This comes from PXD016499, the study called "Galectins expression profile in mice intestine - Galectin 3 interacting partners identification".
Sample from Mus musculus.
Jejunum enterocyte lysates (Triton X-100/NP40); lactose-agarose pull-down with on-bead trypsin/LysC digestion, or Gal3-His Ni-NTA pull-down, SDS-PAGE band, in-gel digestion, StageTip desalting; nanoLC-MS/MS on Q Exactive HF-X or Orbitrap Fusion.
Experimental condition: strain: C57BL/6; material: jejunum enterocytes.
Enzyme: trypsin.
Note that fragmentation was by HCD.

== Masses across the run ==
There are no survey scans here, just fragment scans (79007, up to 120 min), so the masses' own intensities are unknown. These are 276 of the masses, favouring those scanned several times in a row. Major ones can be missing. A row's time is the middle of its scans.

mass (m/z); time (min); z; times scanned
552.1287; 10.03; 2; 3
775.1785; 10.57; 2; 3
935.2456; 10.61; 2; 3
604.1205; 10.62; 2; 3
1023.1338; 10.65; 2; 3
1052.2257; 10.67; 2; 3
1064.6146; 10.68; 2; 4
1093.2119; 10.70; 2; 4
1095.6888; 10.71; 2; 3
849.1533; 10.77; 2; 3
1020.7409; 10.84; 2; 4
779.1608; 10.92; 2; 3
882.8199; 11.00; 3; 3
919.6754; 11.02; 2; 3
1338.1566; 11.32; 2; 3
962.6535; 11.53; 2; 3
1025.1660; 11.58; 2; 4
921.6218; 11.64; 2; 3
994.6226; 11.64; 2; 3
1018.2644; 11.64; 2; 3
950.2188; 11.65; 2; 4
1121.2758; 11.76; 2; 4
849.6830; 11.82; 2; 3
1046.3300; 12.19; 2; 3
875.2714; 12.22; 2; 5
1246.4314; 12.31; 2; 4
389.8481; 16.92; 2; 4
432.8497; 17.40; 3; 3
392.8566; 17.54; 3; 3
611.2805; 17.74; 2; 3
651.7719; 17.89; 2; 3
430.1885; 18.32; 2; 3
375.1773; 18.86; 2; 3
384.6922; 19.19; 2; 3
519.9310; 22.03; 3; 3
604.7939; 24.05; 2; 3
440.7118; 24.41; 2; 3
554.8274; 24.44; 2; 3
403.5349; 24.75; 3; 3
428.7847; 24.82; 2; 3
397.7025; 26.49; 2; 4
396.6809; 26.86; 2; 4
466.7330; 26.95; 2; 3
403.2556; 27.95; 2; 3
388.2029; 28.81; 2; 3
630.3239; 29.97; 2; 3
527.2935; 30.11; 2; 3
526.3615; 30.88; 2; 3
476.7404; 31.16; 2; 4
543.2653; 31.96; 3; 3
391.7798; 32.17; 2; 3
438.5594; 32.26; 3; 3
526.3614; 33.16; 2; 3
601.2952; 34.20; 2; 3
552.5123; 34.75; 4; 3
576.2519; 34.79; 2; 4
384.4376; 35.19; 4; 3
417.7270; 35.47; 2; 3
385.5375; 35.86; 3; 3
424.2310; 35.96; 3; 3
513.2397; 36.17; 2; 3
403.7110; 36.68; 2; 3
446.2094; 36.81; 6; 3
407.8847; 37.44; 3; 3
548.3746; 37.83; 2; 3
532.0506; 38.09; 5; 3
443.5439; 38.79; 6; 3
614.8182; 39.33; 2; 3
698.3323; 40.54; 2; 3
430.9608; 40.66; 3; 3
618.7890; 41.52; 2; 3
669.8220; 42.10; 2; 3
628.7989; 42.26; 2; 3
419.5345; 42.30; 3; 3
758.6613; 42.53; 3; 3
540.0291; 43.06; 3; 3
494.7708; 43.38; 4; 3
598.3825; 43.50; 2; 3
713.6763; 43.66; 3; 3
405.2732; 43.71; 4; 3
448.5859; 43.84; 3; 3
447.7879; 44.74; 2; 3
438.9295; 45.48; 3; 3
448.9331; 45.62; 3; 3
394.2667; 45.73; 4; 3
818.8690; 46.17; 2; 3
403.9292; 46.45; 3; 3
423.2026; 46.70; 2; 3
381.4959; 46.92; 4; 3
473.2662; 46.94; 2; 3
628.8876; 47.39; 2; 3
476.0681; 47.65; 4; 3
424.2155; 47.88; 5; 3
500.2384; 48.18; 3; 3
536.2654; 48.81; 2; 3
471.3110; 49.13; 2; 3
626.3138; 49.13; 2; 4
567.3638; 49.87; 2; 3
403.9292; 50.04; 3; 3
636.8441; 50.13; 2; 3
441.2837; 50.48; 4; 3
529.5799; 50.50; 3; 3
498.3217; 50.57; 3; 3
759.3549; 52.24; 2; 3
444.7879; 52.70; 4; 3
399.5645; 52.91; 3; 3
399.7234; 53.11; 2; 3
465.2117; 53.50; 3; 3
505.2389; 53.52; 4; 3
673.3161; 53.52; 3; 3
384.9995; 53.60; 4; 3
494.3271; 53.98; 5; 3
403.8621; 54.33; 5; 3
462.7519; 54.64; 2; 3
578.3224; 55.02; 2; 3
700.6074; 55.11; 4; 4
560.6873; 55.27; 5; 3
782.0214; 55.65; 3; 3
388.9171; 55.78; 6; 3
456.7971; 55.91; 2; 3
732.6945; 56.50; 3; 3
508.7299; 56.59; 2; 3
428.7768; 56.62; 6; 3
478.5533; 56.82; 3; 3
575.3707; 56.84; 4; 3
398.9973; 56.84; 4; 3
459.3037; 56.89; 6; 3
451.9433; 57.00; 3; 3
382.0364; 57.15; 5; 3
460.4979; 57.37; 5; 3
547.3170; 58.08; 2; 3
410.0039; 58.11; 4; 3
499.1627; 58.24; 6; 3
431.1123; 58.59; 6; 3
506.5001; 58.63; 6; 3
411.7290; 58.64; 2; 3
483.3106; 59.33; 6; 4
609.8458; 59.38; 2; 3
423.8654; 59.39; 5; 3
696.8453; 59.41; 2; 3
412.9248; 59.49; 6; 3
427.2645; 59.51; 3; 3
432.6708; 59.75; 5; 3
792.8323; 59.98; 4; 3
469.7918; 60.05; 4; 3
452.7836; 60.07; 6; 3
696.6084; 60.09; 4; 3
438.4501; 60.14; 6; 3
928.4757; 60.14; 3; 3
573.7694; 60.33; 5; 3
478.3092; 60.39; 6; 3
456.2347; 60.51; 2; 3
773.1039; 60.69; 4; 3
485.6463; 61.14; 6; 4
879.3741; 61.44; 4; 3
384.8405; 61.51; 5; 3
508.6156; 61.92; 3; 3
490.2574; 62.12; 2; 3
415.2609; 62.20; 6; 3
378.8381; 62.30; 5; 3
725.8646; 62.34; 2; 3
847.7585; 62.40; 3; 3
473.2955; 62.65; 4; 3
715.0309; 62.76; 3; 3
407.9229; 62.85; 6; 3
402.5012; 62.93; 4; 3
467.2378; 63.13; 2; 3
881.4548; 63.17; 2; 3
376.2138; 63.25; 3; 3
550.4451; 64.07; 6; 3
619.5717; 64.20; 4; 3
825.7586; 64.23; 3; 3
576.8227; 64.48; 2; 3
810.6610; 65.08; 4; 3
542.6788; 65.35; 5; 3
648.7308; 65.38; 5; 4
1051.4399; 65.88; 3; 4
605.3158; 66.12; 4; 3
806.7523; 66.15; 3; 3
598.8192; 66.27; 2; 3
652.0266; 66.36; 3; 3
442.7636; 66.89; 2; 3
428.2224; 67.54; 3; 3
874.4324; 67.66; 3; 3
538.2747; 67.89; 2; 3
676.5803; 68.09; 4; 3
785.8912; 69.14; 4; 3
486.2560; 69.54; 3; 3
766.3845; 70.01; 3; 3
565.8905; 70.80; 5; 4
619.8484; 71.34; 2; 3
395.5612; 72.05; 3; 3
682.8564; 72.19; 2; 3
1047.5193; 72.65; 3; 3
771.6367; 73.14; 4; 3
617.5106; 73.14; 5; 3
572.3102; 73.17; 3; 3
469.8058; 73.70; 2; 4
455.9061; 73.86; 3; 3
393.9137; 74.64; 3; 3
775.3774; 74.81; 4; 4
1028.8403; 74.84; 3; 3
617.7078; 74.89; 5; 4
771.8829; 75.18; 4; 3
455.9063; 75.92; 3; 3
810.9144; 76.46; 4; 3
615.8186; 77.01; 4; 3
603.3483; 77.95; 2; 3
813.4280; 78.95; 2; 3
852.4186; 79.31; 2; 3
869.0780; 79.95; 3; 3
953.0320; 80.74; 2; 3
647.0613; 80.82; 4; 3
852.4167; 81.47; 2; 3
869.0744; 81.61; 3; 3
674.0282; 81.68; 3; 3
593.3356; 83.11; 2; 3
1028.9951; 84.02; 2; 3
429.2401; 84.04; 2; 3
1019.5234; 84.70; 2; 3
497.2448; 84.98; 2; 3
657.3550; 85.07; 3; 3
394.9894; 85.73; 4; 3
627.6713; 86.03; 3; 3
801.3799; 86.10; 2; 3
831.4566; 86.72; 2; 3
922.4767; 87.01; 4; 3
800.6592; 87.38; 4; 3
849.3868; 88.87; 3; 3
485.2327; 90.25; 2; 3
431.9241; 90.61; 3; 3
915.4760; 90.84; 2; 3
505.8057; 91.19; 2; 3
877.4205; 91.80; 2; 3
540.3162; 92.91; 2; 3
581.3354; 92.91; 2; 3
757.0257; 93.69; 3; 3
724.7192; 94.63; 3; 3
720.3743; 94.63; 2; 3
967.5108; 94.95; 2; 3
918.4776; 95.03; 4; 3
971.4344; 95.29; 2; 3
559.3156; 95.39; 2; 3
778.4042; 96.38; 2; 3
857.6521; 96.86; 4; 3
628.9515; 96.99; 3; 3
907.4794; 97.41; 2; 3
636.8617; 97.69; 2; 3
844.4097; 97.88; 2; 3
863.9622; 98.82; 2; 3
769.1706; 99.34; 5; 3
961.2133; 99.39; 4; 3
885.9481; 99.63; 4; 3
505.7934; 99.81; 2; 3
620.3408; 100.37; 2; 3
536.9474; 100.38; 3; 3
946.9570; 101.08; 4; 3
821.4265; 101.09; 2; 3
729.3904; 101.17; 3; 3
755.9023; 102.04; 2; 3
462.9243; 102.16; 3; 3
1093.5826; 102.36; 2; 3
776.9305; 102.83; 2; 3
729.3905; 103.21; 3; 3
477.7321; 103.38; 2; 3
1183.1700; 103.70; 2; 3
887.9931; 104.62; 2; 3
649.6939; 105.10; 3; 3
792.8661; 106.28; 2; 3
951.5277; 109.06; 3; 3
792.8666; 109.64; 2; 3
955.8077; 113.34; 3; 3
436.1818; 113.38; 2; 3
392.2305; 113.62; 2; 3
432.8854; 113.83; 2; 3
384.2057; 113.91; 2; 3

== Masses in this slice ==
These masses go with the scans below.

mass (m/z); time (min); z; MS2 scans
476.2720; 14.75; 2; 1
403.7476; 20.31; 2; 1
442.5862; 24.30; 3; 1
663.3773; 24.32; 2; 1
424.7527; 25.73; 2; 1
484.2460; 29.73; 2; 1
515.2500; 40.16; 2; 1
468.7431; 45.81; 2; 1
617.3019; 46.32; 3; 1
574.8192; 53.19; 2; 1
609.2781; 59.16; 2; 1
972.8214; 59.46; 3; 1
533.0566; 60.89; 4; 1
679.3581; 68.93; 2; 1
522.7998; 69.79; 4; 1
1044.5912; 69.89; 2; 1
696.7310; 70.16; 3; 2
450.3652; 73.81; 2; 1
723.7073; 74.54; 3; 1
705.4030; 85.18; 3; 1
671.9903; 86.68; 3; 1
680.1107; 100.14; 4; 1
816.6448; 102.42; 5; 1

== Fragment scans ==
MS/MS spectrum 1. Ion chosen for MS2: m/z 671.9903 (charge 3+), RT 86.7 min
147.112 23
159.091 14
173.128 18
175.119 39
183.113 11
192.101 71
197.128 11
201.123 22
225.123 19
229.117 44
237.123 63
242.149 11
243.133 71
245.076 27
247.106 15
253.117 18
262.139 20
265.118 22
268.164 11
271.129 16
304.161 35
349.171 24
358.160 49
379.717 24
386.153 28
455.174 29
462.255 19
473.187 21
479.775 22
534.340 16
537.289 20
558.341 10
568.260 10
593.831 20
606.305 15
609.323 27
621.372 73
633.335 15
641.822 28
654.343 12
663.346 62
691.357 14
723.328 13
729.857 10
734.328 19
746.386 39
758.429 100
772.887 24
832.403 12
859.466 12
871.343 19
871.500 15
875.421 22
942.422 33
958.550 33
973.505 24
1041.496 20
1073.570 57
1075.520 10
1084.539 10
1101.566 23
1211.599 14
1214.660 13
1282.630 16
Ions assigned: a2+ (237.123), y11-H2O++ (663.346), int DEL (358.160), y6+ (746.386), y5+ (609.323), y8+ (973.505), y3+ (349.171), y1+ (147.112), y9+ (1101.566), b2+ (265.118), y15++ (875.421), y2+ (262.139), y4+ (462.255), b2-H2O+ (247.106), y10+ (1214.660), y7+ (859.466), y12++ (729.857), y9-NH3+ (1084.539)
Sequence: YTSGFDELQNIHFLSDK, probability 0.99

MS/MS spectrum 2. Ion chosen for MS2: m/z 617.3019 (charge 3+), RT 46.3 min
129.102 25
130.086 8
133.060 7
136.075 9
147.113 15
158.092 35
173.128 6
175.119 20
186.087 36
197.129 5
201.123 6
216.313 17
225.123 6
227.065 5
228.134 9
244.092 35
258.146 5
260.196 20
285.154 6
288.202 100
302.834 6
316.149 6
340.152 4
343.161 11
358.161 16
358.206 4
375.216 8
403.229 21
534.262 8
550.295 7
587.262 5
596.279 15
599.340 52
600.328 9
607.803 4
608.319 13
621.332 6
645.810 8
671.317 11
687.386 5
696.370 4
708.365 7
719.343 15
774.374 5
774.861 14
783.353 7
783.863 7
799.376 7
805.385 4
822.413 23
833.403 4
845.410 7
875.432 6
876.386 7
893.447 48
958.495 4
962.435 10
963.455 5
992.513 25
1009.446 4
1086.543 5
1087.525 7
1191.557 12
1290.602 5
Ions assigned: b2+ (186.087), a2+ (158.092), y1+ (175.119), y10++ (596.279), y12++ (719.343), y13-NH3++ (774.861), y10+ (1191.557), y6+ (671.317), y8+ (962.435), Y immonium (136.075), y5+ (534.262), y11++ (645.810), y7+ (799.376), b3+ (285.154), y11+ (1290.602), b14++ (774.374), y10-H2O++ (587.262)
Sequence: (+57.02)-GAVQFVTQYQHSSGQR, probability 0.70

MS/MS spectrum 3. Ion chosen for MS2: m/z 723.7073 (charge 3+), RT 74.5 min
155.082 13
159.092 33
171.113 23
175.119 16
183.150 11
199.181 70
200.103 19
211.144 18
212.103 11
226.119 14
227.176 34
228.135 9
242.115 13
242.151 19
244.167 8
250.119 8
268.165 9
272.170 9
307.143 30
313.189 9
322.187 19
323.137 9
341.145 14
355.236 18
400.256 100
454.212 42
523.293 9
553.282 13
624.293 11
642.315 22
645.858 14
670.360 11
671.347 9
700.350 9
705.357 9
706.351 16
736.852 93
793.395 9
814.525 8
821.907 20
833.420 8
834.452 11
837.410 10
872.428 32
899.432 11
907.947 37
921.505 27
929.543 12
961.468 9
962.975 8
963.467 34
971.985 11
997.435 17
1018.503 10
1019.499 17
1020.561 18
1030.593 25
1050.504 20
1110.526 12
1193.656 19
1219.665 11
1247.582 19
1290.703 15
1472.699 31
Ions assigned: y11++ (736.852), a2+ (199.181), y3+ (454.212), y15++ (907.947), b2+ (227.176), y16-NH3++ (963.467), y14++ (872.428), y11+ (1472.699), y2+ (307.143), int GL (171.113), y13++ (821.907), int LQ (242.151), int QA (200.103), y9+ (1247.582), int LP (211.144), b3+ (355.236), y7+ (997.435), int PQ (226.119), y4+ (553.282), y8+ (1110.526), int LP-CO (183.150), y15-NH3++ (899.432), y16++ (971.985), y9++ (624.293), y6+ (837.410), y5+ (700.350), y12++ (793.395), int LQA (313.189), int GLP (268.165), y16-H2O++ (962.975)
Sequence: ILQATGLPQHLC(+57.02)HFVFC(+57.02)K, probability 0.99

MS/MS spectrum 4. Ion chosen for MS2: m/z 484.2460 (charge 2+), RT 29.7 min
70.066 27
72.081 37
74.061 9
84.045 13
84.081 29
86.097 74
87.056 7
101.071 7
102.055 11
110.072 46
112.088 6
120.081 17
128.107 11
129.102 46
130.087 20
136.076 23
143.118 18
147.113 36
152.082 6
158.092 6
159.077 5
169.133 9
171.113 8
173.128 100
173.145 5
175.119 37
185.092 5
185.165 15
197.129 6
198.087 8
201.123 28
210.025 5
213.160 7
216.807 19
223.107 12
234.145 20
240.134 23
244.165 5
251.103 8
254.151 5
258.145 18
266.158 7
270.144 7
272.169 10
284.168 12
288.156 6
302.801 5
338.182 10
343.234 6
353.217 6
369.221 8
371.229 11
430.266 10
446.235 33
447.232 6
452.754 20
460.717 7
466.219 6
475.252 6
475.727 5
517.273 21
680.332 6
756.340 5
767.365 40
Ions assigned: a2+ (173.128), L/I immonium (86.097), y7+ (767.365), y1+ (175.119), y4+ (446.235), b2+ (201.123), P immonium (70.066), Y immonium (136.076), y5+ (517.273), b3-H2O+ (270.144), y6+ (680.332), R-NH3 immonium (112.088), y1-NH3+ (158.092), b3+ (288.156), precursor-NH3++ (475.727)
Sequence: SISYAPSSR, probability 0.98

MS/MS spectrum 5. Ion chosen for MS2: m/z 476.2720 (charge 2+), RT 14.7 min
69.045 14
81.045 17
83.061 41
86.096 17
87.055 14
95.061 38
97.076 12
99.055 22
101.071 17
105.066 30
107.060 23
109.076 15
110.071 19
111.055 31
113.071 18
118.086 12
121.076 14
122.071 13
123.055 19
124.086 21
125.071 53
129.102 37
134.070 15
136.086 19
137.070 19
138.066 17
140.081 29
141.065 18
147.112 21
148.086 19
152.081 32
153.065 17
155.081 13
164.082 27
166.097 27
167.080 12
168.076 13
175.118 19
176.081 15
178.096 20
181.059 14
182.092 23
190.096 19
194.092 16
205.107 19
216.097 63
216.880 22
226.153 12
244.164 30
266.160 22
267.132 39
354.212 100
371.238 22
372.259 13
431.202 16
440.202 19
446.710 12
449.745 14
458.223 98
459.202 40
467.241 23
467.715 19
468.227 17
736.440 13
Ions assigned: b2+ (216.097), y1-H2O+ (129.102), y2+ (244.164), y1+ (147.112), H immonium (110.071), Q immonium (101.071), y6+ (736.440), y3+ (372.259), y2-H2O+ (226.153)
Sequence: SQVQHKPK, probability 0.90

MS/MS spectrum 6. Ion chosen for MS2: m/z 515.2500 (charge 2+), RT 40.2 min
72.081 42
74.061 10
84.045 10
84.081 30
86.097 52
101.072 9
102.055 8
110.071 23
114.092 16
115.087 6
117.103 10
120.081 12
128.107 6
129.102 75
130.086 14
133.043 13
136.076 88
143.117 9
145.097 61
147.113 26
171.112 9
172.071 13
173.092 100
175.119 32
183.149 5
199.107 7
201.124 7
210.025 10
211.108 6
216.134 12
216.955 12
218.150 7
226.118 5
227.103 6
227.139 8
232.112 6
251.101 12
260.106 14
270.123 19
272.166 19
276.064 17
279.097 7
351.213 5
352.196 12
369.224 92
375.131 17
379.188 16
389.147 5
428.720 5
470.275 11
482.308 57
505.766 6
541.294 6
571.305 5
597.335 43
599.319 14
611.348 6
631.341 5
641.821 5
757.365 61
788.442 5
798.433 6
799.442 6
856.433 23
Ions assigned: -
Sequence: no reliable match
Some peaks fit a peptide that may have been co-isolated: TAVC(+57.02)DIPPR, charge 2, m/z 514.76; its peaks: b2+ (173.092), y1+ (175.119), y3+ (369.224), y4+ (482.308), y5+ (597.335), y6+ (757.365), y7+ (856.433)

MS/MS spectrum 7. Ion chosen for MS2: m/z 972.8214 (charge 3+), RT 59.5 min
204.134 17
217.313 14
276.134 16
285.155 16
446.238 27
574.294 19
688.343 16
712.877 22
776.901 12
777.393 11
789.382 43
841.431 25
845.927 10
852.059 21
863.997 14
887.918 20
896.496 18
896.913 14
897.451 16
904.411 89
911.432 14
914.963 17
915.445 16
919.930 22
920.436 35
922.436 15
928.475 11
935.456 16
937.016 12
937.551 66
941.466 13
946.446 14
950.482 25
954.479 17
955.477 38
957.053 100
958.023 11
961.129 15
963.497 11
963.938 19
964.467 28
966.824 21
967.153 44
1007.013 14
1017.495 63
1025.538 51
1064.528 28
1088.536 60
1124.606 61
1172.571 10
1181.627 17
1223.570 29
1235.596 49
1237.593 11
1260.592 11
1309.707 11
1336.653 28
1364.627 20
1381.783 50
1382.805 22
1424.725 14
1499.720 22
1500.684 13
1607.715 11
Ions assigned: y10+ (904.411), y11+ (1017.495), b10+ (1124.606), y12+ (1088.536), b9+ (1025.538), y13+ (1235.596), precursor-NH3+++ (967.153), y9+ (789.382), y26-NH3++ (1336.653), b19++ (1064.528), y5+ (446.238), b15++ (841.431), b17++ (950.482), b13++ (712.877), precursor-H2O+++ (966.824), y14+ (1364.627), y18-H2O++ (887.918), y7+ (574.294), b8+ (896.496), b11+ (1181.627), b16++ (914.963), y2+ (204.134), y8+ (688.343), b3+ (285.155), b18++ (1007.013), y19++ (946.446), y18++ (896.913), b13+ (1424.725), b17-H2O++ (941.466), b14++ (776.901), y16+ (1607.715), b12+ (1309.707)
Sequence: INGLENRVEVGKDQEFAIDTNGAGGQGK, probability 0.99

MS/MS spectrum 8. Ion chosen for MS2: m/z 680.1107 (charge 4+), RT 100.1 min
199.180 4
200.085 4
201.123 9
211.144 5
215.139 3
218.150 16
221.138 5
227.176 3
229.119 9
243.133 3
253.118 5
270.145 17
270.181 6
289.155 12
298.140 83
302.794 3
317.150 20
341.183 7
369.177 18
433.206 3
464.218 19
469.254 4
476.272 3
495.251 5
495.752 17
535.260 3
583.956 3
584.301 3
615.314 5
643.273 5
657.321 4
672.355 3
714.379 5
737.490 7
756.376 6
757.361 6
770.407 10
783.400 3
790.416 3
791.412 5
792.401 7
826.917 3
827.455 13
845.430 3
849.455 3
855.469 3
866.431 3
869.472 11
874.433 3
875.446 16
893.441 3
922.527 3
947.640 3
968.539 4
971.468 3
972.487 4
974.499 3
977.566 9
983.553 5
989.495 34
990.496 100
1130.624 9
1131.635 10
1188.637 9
Ions assigned: b18-H2O++ (990.496), y15++ (875.446), b8+ (869.472), b7+ (770.407), y10+ (1188.637), b2+ (211.144), b6+ (657.321), b9+ (968.539), y14++ (826.917), y15+++ (583.956), y15-H2O++ (866.431), y7+ (849.455), y13++ (783.400), y17++ (974.499), int PSTF (433.206)
Sequence: LPPGEYIVVPSTFEPNKEGDFLLR, probability 0.90

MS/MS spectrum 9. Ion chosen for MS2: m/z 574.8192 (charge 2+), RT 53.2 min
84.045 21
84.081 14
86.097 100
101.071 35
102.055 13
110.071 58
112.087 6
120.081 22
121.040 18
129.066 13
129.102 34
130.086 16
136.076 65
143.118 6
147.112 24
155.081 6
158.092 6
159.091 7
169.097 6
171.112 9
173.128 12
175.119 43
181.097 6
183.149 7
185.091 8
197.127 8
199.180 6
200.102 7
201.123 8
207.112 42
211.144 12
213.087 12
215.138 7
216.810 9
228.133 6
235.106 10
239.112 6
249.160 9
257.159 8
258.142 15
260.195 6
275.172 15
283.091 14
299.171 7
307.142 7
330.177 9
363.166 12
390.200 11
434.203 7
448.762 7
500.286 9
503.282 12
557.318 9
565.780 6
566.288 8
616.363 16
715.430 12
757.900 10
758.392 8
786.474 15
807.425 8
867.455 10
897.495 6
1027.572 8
Ions assigned: L/I immonium (86.097), Y immonium (136.076), a2+ (207.112), Q immonium (101.071), y1-H2O+ (129.102), y1+ (147.112), Q-NH3 immonium (84.045), y5+ (616.363), y1-NH3+ (130.086), y7+ (786.474), y2-NH3+ (258.142), y2+ (275.172), K-NH3 immonium (84.081), y6+ (715.430), b3+ (363.166), y4+ (503.282), y3+ (390.200), b2+ (235.106), int AV (171.112), y2-H2O+ (257.159), b4+ (434.203), y8-H2O++ (448.762), int QA (200.102), int QAV (299.171), int AV-CO (143.118), y8-NH3+ (897.495)
Sequence: AYQAVLLDQK, probability 0.99

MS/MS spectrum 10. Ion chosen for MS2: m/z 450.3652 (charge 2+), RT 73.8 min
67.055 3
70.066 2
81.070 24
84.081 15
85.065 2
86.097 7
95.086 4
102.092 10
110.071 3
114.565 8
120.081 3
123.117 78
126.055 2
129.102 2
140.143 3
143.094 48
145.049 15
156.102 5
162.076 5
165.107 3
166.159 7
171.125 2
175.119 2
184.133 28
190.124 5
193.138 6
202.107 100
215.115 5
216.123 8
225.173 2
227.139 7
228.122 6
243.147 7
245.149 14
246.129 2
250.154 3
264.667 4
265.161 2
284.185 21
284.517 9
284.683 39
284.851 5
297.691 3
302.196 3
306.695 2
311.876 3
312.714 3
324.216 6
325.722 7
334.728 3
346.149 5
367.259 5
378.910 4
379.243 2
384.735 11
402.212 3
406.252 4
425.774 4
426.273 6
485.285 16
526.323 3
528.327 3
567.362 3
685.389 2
Ions assigned: -
Sequence: no confident match

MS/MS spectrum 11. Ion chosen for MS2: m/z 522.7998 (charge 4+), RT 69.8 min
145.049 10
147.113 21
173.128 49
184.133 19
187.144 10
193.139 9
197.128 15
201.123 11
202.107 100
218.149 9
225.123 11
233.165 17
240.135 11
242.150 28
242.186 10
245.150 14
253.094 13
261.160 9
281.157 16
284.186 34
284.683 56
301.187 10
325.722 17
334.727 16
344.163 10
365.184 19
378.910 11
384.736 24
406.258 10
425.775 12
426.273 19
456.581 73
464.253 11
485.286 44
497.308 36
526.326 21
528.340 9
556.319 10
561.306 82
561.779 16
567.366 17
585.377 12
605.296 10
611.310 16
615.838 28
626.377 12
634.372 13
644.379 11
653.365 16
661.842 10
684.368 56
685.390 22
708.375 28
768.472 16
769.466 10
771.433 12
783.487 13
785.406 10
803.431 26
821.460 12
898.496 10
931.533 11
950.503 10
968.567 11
Ions assigned: y5+ (561.306), y5-CH4SO+ (497.308), b2+ (242.150), y6+ (708.375), y14++ (803.431), b7++ (384.736), y1+ (147.113), y3+ (365.184), b4-H2O++ (233.165), y5++ (281.157), b11++ (634.372), y14-CH4SO++ (771.433), y7+ (821.460), y6-CH4SO+ (644.379), b2-NH3+ (225.123), y2-NH3+ (201.123), y4+ (464.253), y3-CH4SO+ (301.187), y8+ (950.503), int PVM(+15.99) (344.163), y2+ (218.149)
Sequence: IQLKPTSIEKEIFPVM(+15.99)AK, probability 0.99

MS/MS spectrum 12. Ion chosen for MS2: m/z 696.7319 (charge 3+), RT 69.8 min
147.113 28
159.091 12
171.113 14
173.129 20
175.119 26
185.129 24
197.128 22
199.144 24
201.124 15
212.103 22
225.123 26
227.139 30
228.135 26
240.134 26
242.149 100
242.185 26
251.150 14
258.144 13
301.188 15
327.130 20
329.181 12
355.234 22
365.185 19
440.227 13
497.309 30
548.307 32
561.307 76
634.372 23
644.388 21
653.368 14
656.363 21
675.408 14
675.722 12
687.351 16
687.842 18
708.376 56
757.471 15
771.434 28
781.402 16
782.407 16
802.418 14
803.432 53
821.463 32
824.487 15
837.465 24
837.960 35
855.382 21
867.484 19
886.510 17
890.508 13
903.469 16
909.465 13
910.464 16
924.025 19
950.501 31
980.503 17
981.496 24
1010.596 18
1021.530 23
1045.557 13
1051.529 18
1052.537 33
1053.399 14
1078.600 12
Same neutral mass as scan 11, at another charge and at about the same time. Shared peaks include scan 11's b11++, y1+, y3+, y5+, y6+, y7+, y8+ and y14++.
Ions assigned: b2+ (242.149), y5+ (561.307), y6+ (708.376), y14++ (803.432), y7+ (821.463), y8+ (950.501), y5-CH4SO+ (497.309), y14-CH4SO++ (771.434), y1+ (147.113), b2-NH3+ (225.123), b11++ (634.372), b3+ (355.234), int PTSIEK (656.363), y3+ (365.185), y16++ (924.025), y15++ (867.484), b9+ (1010.596), y8-CH4SO+ (886.510), y2-NH3+ (201.124), y3-CH4SO+ (301.188), y9+ (1078.600)
Sequence: IQLKPTSIEKEIFPVM(+15.99)AK, probability 0.99

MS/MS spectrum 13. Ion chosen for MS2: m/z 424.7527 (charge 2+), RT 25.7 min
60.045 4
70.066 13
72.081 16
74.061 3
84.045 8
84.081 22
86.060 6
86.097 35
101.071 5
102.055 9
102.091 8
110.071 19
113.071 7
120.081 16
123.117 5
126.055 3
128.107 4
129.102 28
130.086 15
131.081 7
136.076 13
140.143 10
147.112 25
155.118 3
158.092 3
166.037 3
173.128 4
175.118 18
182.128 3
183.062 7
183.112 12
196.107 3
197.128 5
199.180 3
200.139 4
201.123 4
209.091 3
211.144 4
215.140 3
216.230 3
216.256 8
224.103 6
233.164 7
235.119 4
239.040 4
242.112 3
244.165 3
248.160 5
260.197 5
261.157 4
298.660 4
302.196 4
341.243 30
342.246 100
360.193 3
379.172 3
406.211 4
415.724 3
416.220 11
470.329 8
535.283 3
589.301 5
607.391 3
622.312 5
Ions assigned: L/I immonium (86.097), y1-H2O+ (129.102), y1+ (147.112), K-NH3 immonium (84.081), H immonium (110.071), y1-NH3+ (130.086), P immonium (70.066), Q-NH3 immonium (84.045), y4+ (470.329), a1+ (86.060), b2-H2O+ (224.103), Q immonium (101.071), y2+ (260.197), y5+ (607.391), b2+ (242.112), b3+ (379.172)
Sequence: (+42.01)-AQHPLLK, probability 0.40

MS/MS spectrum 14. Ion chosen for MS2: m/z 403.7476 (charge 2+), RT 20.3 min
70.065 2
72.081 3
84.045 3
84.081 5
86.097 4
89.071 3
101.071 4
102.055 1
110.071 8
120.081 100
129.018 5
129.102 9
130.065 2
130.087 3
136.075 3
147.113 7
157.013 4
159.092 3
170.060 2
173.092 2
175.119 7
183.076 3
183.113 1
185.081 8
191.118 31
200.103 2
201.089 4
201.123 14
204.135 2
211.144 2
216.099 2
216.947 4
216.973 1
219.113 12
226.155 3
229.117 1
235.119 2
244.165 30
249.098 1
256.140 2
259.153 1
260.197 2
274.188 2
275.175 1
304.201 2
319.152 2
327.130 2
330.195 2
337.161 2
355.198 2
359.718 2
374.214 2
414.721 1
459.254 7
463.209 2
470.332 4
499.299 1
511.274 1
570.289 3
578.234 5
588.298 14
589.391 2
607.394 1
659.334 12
Ions assigned: y1-H2O+ (129.102), H immonium (110.071), y1+ (147.113), K-NH3 immonium (84.081), y4+ (470.332), L/I immonium (86.097), Q immonium (101.071), Q-NH3 immonium (84.045), y1-NH3+ (130.087), b2-NH3+ (183.076), b2+ (200.103), P immonium (70.065), b3+ (337.161), y5++ (304.201), y2+ (260.197), y6-NH3++ (359.718), b3-H2O+ (319.152), y5+ (607.394)
Sequence: AQHPLLK, probability 0.90

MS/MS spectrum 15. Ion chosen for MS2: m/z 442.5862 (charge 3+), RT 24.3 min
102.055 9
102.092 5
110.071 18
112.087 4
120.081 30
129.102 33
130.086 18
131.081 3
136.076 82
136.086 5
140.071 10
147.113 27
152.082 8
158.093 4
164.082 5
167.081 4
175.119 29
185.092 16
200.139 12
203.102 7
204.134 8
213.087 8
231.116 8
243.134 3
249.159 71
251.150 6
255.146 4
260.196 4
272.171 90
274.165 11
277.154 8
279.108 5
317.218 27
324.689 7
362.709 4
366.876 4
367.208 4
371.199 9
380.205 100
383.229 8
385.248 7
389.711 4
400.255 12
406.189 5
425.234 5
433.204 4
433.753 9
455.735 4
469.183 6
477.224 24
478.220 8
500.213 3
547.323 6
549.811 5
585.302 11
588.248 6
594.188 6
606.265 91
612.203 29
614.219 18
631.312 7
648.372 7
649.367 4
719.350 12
Ions assigned: y1-H2O+ (129.102), y1+ (147.113), y1-NH3+ (130.086), H immonium (110.071), a2+ (200.139), y2+ (204.134), y10++ (549.811), y10+++ iso1 (367.208), y10+++ (366.876), b8++ (455.735)
Sequence: NIHLHAHSLVGK, probability 0.90

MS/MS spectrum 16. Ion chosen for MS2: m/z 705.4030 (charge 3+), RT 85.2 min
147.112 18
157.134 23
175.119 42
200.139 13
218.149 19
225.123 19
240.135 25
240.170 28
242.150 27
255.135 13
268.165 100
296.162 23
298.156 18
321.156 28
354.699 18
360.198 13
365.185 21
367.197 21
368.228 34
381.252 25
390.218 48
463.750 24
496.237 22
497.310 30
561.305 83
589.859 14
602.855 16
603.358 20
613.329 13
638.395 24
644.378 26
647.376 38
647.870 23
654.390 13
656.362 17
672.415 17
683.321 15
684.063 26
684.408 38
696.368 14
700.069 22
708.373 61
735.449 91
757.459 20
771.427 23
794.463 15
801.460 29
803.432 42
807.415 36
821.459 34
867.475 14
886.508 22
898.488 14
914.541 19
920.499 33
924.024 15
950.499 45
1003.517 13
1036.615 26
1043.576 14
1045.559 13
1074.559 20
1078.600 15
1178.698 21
Against scan 12, the neutral mass is about 26.01 Da heavier. The peaks in common include that scan's y5+, y6+, y7+, y8+, y9+, y14++, y15++ and y16++. Shifted by that mass, divided by the ion's charge: that scan's b2+ to 268.165, b3+ to 381.252, b9+ to 1036.615, b11++ to 647.376.
Ions assigned: b2+ (268.165), y5+ (561.305), y6+ (708.373), y8+ (950.499), y14++ (803.432), b11++ (647.376), y7+ (821.459), y5-CH4SO+ (497.310), a2+ (240.170), b9+ (1036.615), y6-CH4SO+ (644.378), b3+ (381.252), y14-CH4SO++ (771.427), y8-CH4SO+ (886.508), y3+ (365.185), y7-CH4SO+ (757.459), y2+ (218.149), y1+ (147.112), int PTSIEK (656.362), b7+ (794.463), y16++ (924.024), y9+ (1078.600), y15++ (867.475), y2-H2O+ (200.139)
Sequence: (+26.02)-IQLKPTSIEKEIFPVM(+15.99)AK, probability 0.85

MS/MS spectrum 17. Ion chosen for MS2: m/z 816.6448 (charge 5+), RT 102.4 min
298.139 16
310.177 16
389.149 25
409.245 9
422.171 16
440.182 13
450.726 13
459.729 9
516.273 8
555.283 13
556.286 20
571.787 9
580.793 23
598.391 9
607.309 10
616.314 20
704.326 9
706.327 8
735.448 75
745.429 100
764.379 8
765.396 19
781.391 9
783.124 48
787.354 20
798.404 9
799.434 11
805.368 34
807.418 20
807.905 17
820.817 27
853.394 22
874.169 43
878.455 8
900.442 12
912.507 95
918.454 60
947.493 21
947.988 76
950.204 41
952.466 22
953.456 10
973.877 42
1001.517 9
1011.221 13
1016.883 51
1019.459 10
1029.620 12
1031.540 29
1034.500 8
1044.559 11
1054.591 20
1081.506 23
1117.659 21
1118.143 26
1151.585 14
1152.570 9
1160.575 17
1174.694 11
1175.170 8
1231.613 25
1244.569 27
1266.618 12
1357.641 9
Ions assigned: y19+++ (745.429), y23+++ (912.507), y12++ (735.448), b10+ (918.454), y26+++ (1016.883), y20+++ (783.124), y22+++ (874.169), y25+++ (973.877), y24+++ (950.204), b9+ (805.368), b11+ (1031.540), y21+++ (820.817), b13+ (1231.613), int LDC(+57.02) (389.149), b12++ (580.793), b9-H2O+ (787.354), y27+++ (1054.591), b13++ (616.314), b12+ (1160.575), y2+ (310.177), b10-H2O++ (450.726), b10-H2O+ (900.442), b13-H2O++ (607.309), b12-H2O++ (571.787), b10++ (459.729), b8+ (704.326), y3+ (409.245), b11++ (516.273)
Sequence: KDGSASGTTLLEALDC(+57.02)ILPPTRPTDKPLRLPLQDVYK, probability 0.90

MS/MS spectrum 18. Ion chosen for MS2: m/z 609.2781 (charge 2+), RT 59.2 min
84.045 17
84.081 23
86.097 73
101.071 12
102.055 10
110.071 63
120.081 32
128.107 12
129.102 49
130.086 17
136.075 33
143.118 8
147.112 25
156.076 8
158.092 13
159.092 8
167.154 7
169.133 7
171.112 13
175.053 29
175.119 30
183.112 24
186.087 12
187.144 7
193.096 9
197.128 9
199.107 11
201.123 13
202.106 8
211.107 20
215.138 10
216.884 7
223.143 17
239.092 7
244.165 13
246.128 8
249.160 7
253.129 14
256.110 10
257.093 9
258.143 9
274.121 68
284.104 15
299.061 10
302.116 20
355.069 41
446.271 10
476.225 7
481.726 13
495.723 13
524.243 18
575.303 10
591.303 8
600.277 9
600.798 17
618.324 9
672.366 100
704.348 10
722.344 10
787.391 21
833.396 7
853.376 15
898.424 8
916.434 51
Ions assigned: y6+ (672.366), L/I immonium (86.097), a2+ (274.121), y8+ (916.434), y1+ (175.119), a1+ (175.053), y7+ (787.391), b2+ (302.116), E-H2O immonium (84.045), b2-H2O+ (284.104), y1-NH3+ (158.092), E immonium (102.055), y4+ (446.271), y8-H2O+ (898.424)
Sequence: (+42.01)-C(+57.02)VEDPETGLR, probability 0.80

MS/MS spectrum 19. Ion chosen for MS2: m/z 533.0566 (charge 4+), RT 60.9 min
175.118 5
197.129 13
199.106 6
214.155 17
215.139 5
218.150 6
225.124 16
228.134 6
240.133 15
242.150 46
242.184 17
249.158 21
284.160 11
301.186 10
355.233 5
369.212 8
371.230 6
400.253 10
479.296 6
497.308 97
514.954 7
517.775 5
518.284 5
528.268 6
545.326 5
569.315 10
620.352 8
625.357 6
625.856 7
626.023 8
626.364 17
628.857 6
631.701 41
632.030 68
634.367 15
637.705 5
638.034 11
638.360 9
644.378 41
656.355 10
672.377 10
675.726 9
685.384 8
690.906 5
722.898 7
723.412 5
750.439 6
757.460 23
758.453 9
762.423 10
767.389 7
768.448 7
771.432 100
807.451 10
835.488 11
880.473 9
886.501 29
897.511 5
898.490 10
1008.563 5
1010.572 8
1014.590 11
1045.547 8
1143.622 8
Ions assigned: b2+ (242.150), a2+ (214.155), b2-NH3+ (225.124), b11++ (634.367), b16+++ (638.034), y11-H2O++ (672.377), b9+ (1010.572), b7+ (768.448), b11-NH3++ (625.856), y2+ (218.150), b11-H2O++ (625.357), b7-H2O+ (750.439), y17++ (1008.563), b3+ (355.233), b12++ (690.906)
Sequence: IQLKPTSIEKEIFPVM(+57.02)AK, probability 0.40

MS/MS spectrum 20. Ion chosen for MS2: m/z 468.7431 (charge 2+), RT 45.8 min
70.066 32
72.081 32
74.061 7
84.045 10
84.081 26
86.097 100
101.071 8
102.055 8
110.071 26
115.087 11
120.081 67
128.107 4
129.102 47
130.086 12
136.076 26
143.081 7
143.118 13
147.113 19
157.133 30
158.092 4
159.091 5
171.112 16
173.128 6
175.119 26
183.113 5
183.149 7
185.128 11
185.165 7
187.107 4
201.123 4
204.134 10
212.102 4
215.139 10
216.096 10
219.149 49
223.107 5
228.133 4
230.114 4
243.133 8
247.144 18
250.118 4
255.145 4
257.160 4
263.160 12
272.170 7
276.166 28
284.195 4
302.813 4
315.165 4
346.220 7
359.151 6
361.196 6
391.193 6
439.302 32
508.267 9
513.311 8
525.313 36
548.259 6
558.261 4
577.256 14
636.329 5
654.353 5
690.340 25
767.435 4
Ions assigned: L/I immonium (86.097), F immonium (120.081), a2+ (219.149), V immonium (72.081), y2+ (276.166), y1+ (175.119), y6+ (690.340), b2+ (247.144), y5+ (577.256), T immonium (74.061), y3+ (391.193), y1-NH3+ (158.092)
Sequence: FVIADDTR, probability 0.98
Likely interfering peptide: VAIEPGVPR, charge 2, m/z 469.28; its peaks: b2+ (171.112), y2+ (272.170), b3+ (284.195), y5+ (525.313), y6+ (654.353), y7+ (767.435)

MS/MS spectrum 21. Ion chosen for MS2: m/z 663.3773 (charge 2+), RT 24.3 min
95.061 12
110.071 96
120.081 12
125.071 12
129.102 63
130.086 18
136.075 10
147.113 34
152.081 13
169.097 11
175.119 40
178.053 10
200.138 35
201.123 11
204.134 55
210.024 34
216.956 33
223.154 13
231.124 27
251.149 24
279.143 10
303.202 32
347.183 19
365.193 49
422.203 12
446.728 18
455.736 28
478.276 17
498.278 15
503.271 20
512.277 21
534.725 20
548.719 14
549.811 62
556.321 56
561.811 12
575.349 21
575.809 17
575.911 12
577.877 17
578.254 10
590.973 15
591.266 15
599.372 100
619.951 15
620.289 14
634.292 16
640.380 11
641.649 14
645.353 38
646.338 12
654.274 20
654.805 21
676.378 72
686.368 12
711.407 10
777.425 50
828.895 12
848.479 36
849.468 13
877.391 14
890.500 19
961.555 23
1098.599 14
Same neutral mass as scan 15, at another charge and at about the same time. Shared peaks include scan 15's b8++, y1+, y2+ and y10++.
Ions assigned: H immonium (110.071), y1-H2O+ (129.102), y10++ (549.811), y2+ (204.134), b3+ (365.193), y8+ (848.479), a2+ (200.138), y1+ (147.113), y3+ (303.202), b8++ (455.736), y9+ (961.555), b9++ (512.277), b9-H2O++ (503.271), b3-H2O+ (347.183), y1-NH3+ (130.086), b8-H2O++ (446.728), b4+ (478.276), b6+ (686.368), b10++ (561.811), y6+ (640.380), y7+ (711.407)
Sequence: NIHLHAHSLVGK, probability 0.99

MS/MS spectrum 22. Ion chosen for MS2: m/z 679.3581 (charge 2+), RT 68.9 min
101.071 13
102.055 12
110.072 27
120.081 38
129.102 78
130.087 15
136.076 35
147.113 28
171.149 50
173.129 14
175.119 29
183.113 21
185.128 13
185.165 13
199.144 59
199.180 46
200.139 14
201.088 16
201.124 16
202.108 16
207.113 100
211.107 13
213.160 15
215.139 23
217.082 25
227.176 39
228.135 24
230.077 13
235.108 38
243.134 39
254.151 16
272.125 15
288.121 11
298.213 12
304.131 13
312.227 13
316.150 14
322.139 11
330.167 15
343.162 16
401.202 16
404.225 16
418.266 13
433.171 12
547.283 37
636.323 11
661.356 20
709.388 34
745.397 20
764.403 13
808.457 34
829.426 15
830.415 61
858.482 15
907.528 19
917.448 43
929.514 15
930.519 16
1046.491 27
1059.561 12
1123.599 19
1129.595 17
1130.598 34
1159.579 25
Ions assigned: y7+ (830.415), b2+ (199.144), a2+ (171.149), y8+ (917.448), y5+ (547.283), y1+ (175.119), y9+ (1046.491), y10+ (1159.579), int PSS (272.125), int LES (330.167), b3+ (312.227), E immonium (102.055)
Sequence: VVLESPWPSSTR, probability 0.99
Likely interfering peptide: LLAEALNQVTQR, charge 2, m/z 678.39; its peaks: b2+ (227.176), b3+ (298.213), y3+ (404.225), y6+ (745.397), y7+ (858.482), y8+ (929.514), y10+ (1129.595)

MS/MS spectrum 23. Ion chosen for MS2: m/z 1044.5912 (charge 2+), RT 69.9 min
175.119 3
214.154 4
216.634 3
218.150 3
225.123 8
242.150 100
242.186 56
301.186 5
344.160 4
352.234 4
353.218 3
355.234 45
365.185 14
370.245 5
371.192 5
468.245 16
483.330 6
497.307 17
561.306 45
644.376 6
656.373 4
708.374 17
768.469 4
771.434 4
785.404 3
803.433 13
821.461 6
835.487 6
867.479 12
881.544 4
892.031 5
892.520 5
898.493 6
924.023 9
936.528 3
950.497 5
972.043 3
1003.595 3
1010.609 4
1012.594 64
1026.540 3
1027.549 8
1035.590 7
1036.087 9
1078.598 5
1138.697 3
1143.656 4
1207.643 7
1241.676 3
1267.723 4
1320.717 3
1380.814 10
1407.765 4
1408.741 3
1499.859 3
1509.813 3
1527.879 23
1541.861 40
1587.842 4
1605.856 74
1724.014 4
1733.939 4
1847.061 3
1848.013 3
The same neutral mass as scan 11, in a different charge state and at about the same time. Recurring here: scan 11's b2+, y2+, y3+, y5+, y6+, y7+, y8+ and y14++.
Ions assigned: b2+ (242.150), y14+ (1605.856), precursor-CH4SO++ (1012.594), int LK (242.186), y5+ (561.306), b3+ (355.234), y14-CH4SO+ (1541.861), b13+ (1527.879), y6+ (708.374), y5-CH4SO+ (497.307), y3+ (365.185), y14++ (803.433), y15++ (867.479), b12+ (1380.814), precursor-NH3++ (1036.087), y16++ (924.023), b2-NH3+ (225.123), y10+ (1207.643), precursor-H2O++ (1035.590), b4+ (483.330), y7+ (821.461), y6-CH4SO+ (644.376), y9+ (1078.598), y8+ (950.497), y3-CH4SO+ (301.186), int QLK (370.245), b15+ (1724.014), b11+ (1267.723), b8+ (881.544), a2+ (214.154), y14-CH4SO++ (771.434), y15+ (1733.939), y14-H2O+ (1587.842), b7+ (768.469), y12+ (1407.765), y11+ (1320.717), b10+ (1138.697), y16+ (1847.061), y2+ (218.150)
Sequence: IQLKPTSIEKEIFPVM(+15.99)AK, probability 0.99

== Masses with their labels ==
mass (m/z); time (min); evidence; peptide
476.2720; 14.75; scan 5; SQVQHKPK
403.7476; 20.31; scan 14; AQHPLLK
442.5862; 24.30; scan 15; NIHLHAHSLVGK
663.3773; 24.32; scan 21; NIHLHAHSLVGK
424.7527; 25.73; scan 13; (+42.01)-AQHPLLK (only a guess)
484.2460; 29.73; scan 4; SISYAPSSR
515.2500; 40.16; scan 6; no label
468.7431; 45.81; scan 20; FVIADDTR
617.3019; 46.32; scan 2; (+57.02)-GAVQFVTQYQHSSGQR (uncertain)
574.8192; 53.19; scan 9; AYQAVLLDQK
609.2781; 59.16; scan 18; (+42.01)-C(+57.02)VEDPETGLR (uncertain)
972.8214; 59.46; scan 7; INGLENRVEVGKDQEFAIDTNGAGGQGK
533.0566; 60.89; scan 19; IQLKPTSIEKEIFPVM(+57.02)AK (only a guess)
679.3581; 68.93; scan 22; VVLESPWPSSTR
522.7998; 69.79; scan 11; IQLKPTSIEKEIFPVM(+15.99)AK
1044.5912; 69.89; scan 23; IQLKPTSIEKEIFPVM(+15.99)AK
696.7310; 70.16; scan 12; IQLKPTSIEKEIFPVM(+15.99)AK
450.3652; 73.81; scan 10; no label
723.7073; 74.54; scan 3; ILQATGLPQHLC(+57.02)HFVFC(+57.02)K
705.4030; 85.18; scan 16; (+26.02)-IQLKPTSIEKEIFPVM(+15.99)AK
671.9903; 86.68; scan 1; YTSGFDELQNIHFLSDK
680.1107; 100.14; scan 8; LPPGEYIVVPSTFEPNKEGDFLLR
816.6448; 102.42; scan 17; KDGSASGTTLLEALDC(+57.02)ILPPTRPTDKPLRLPLQDVYK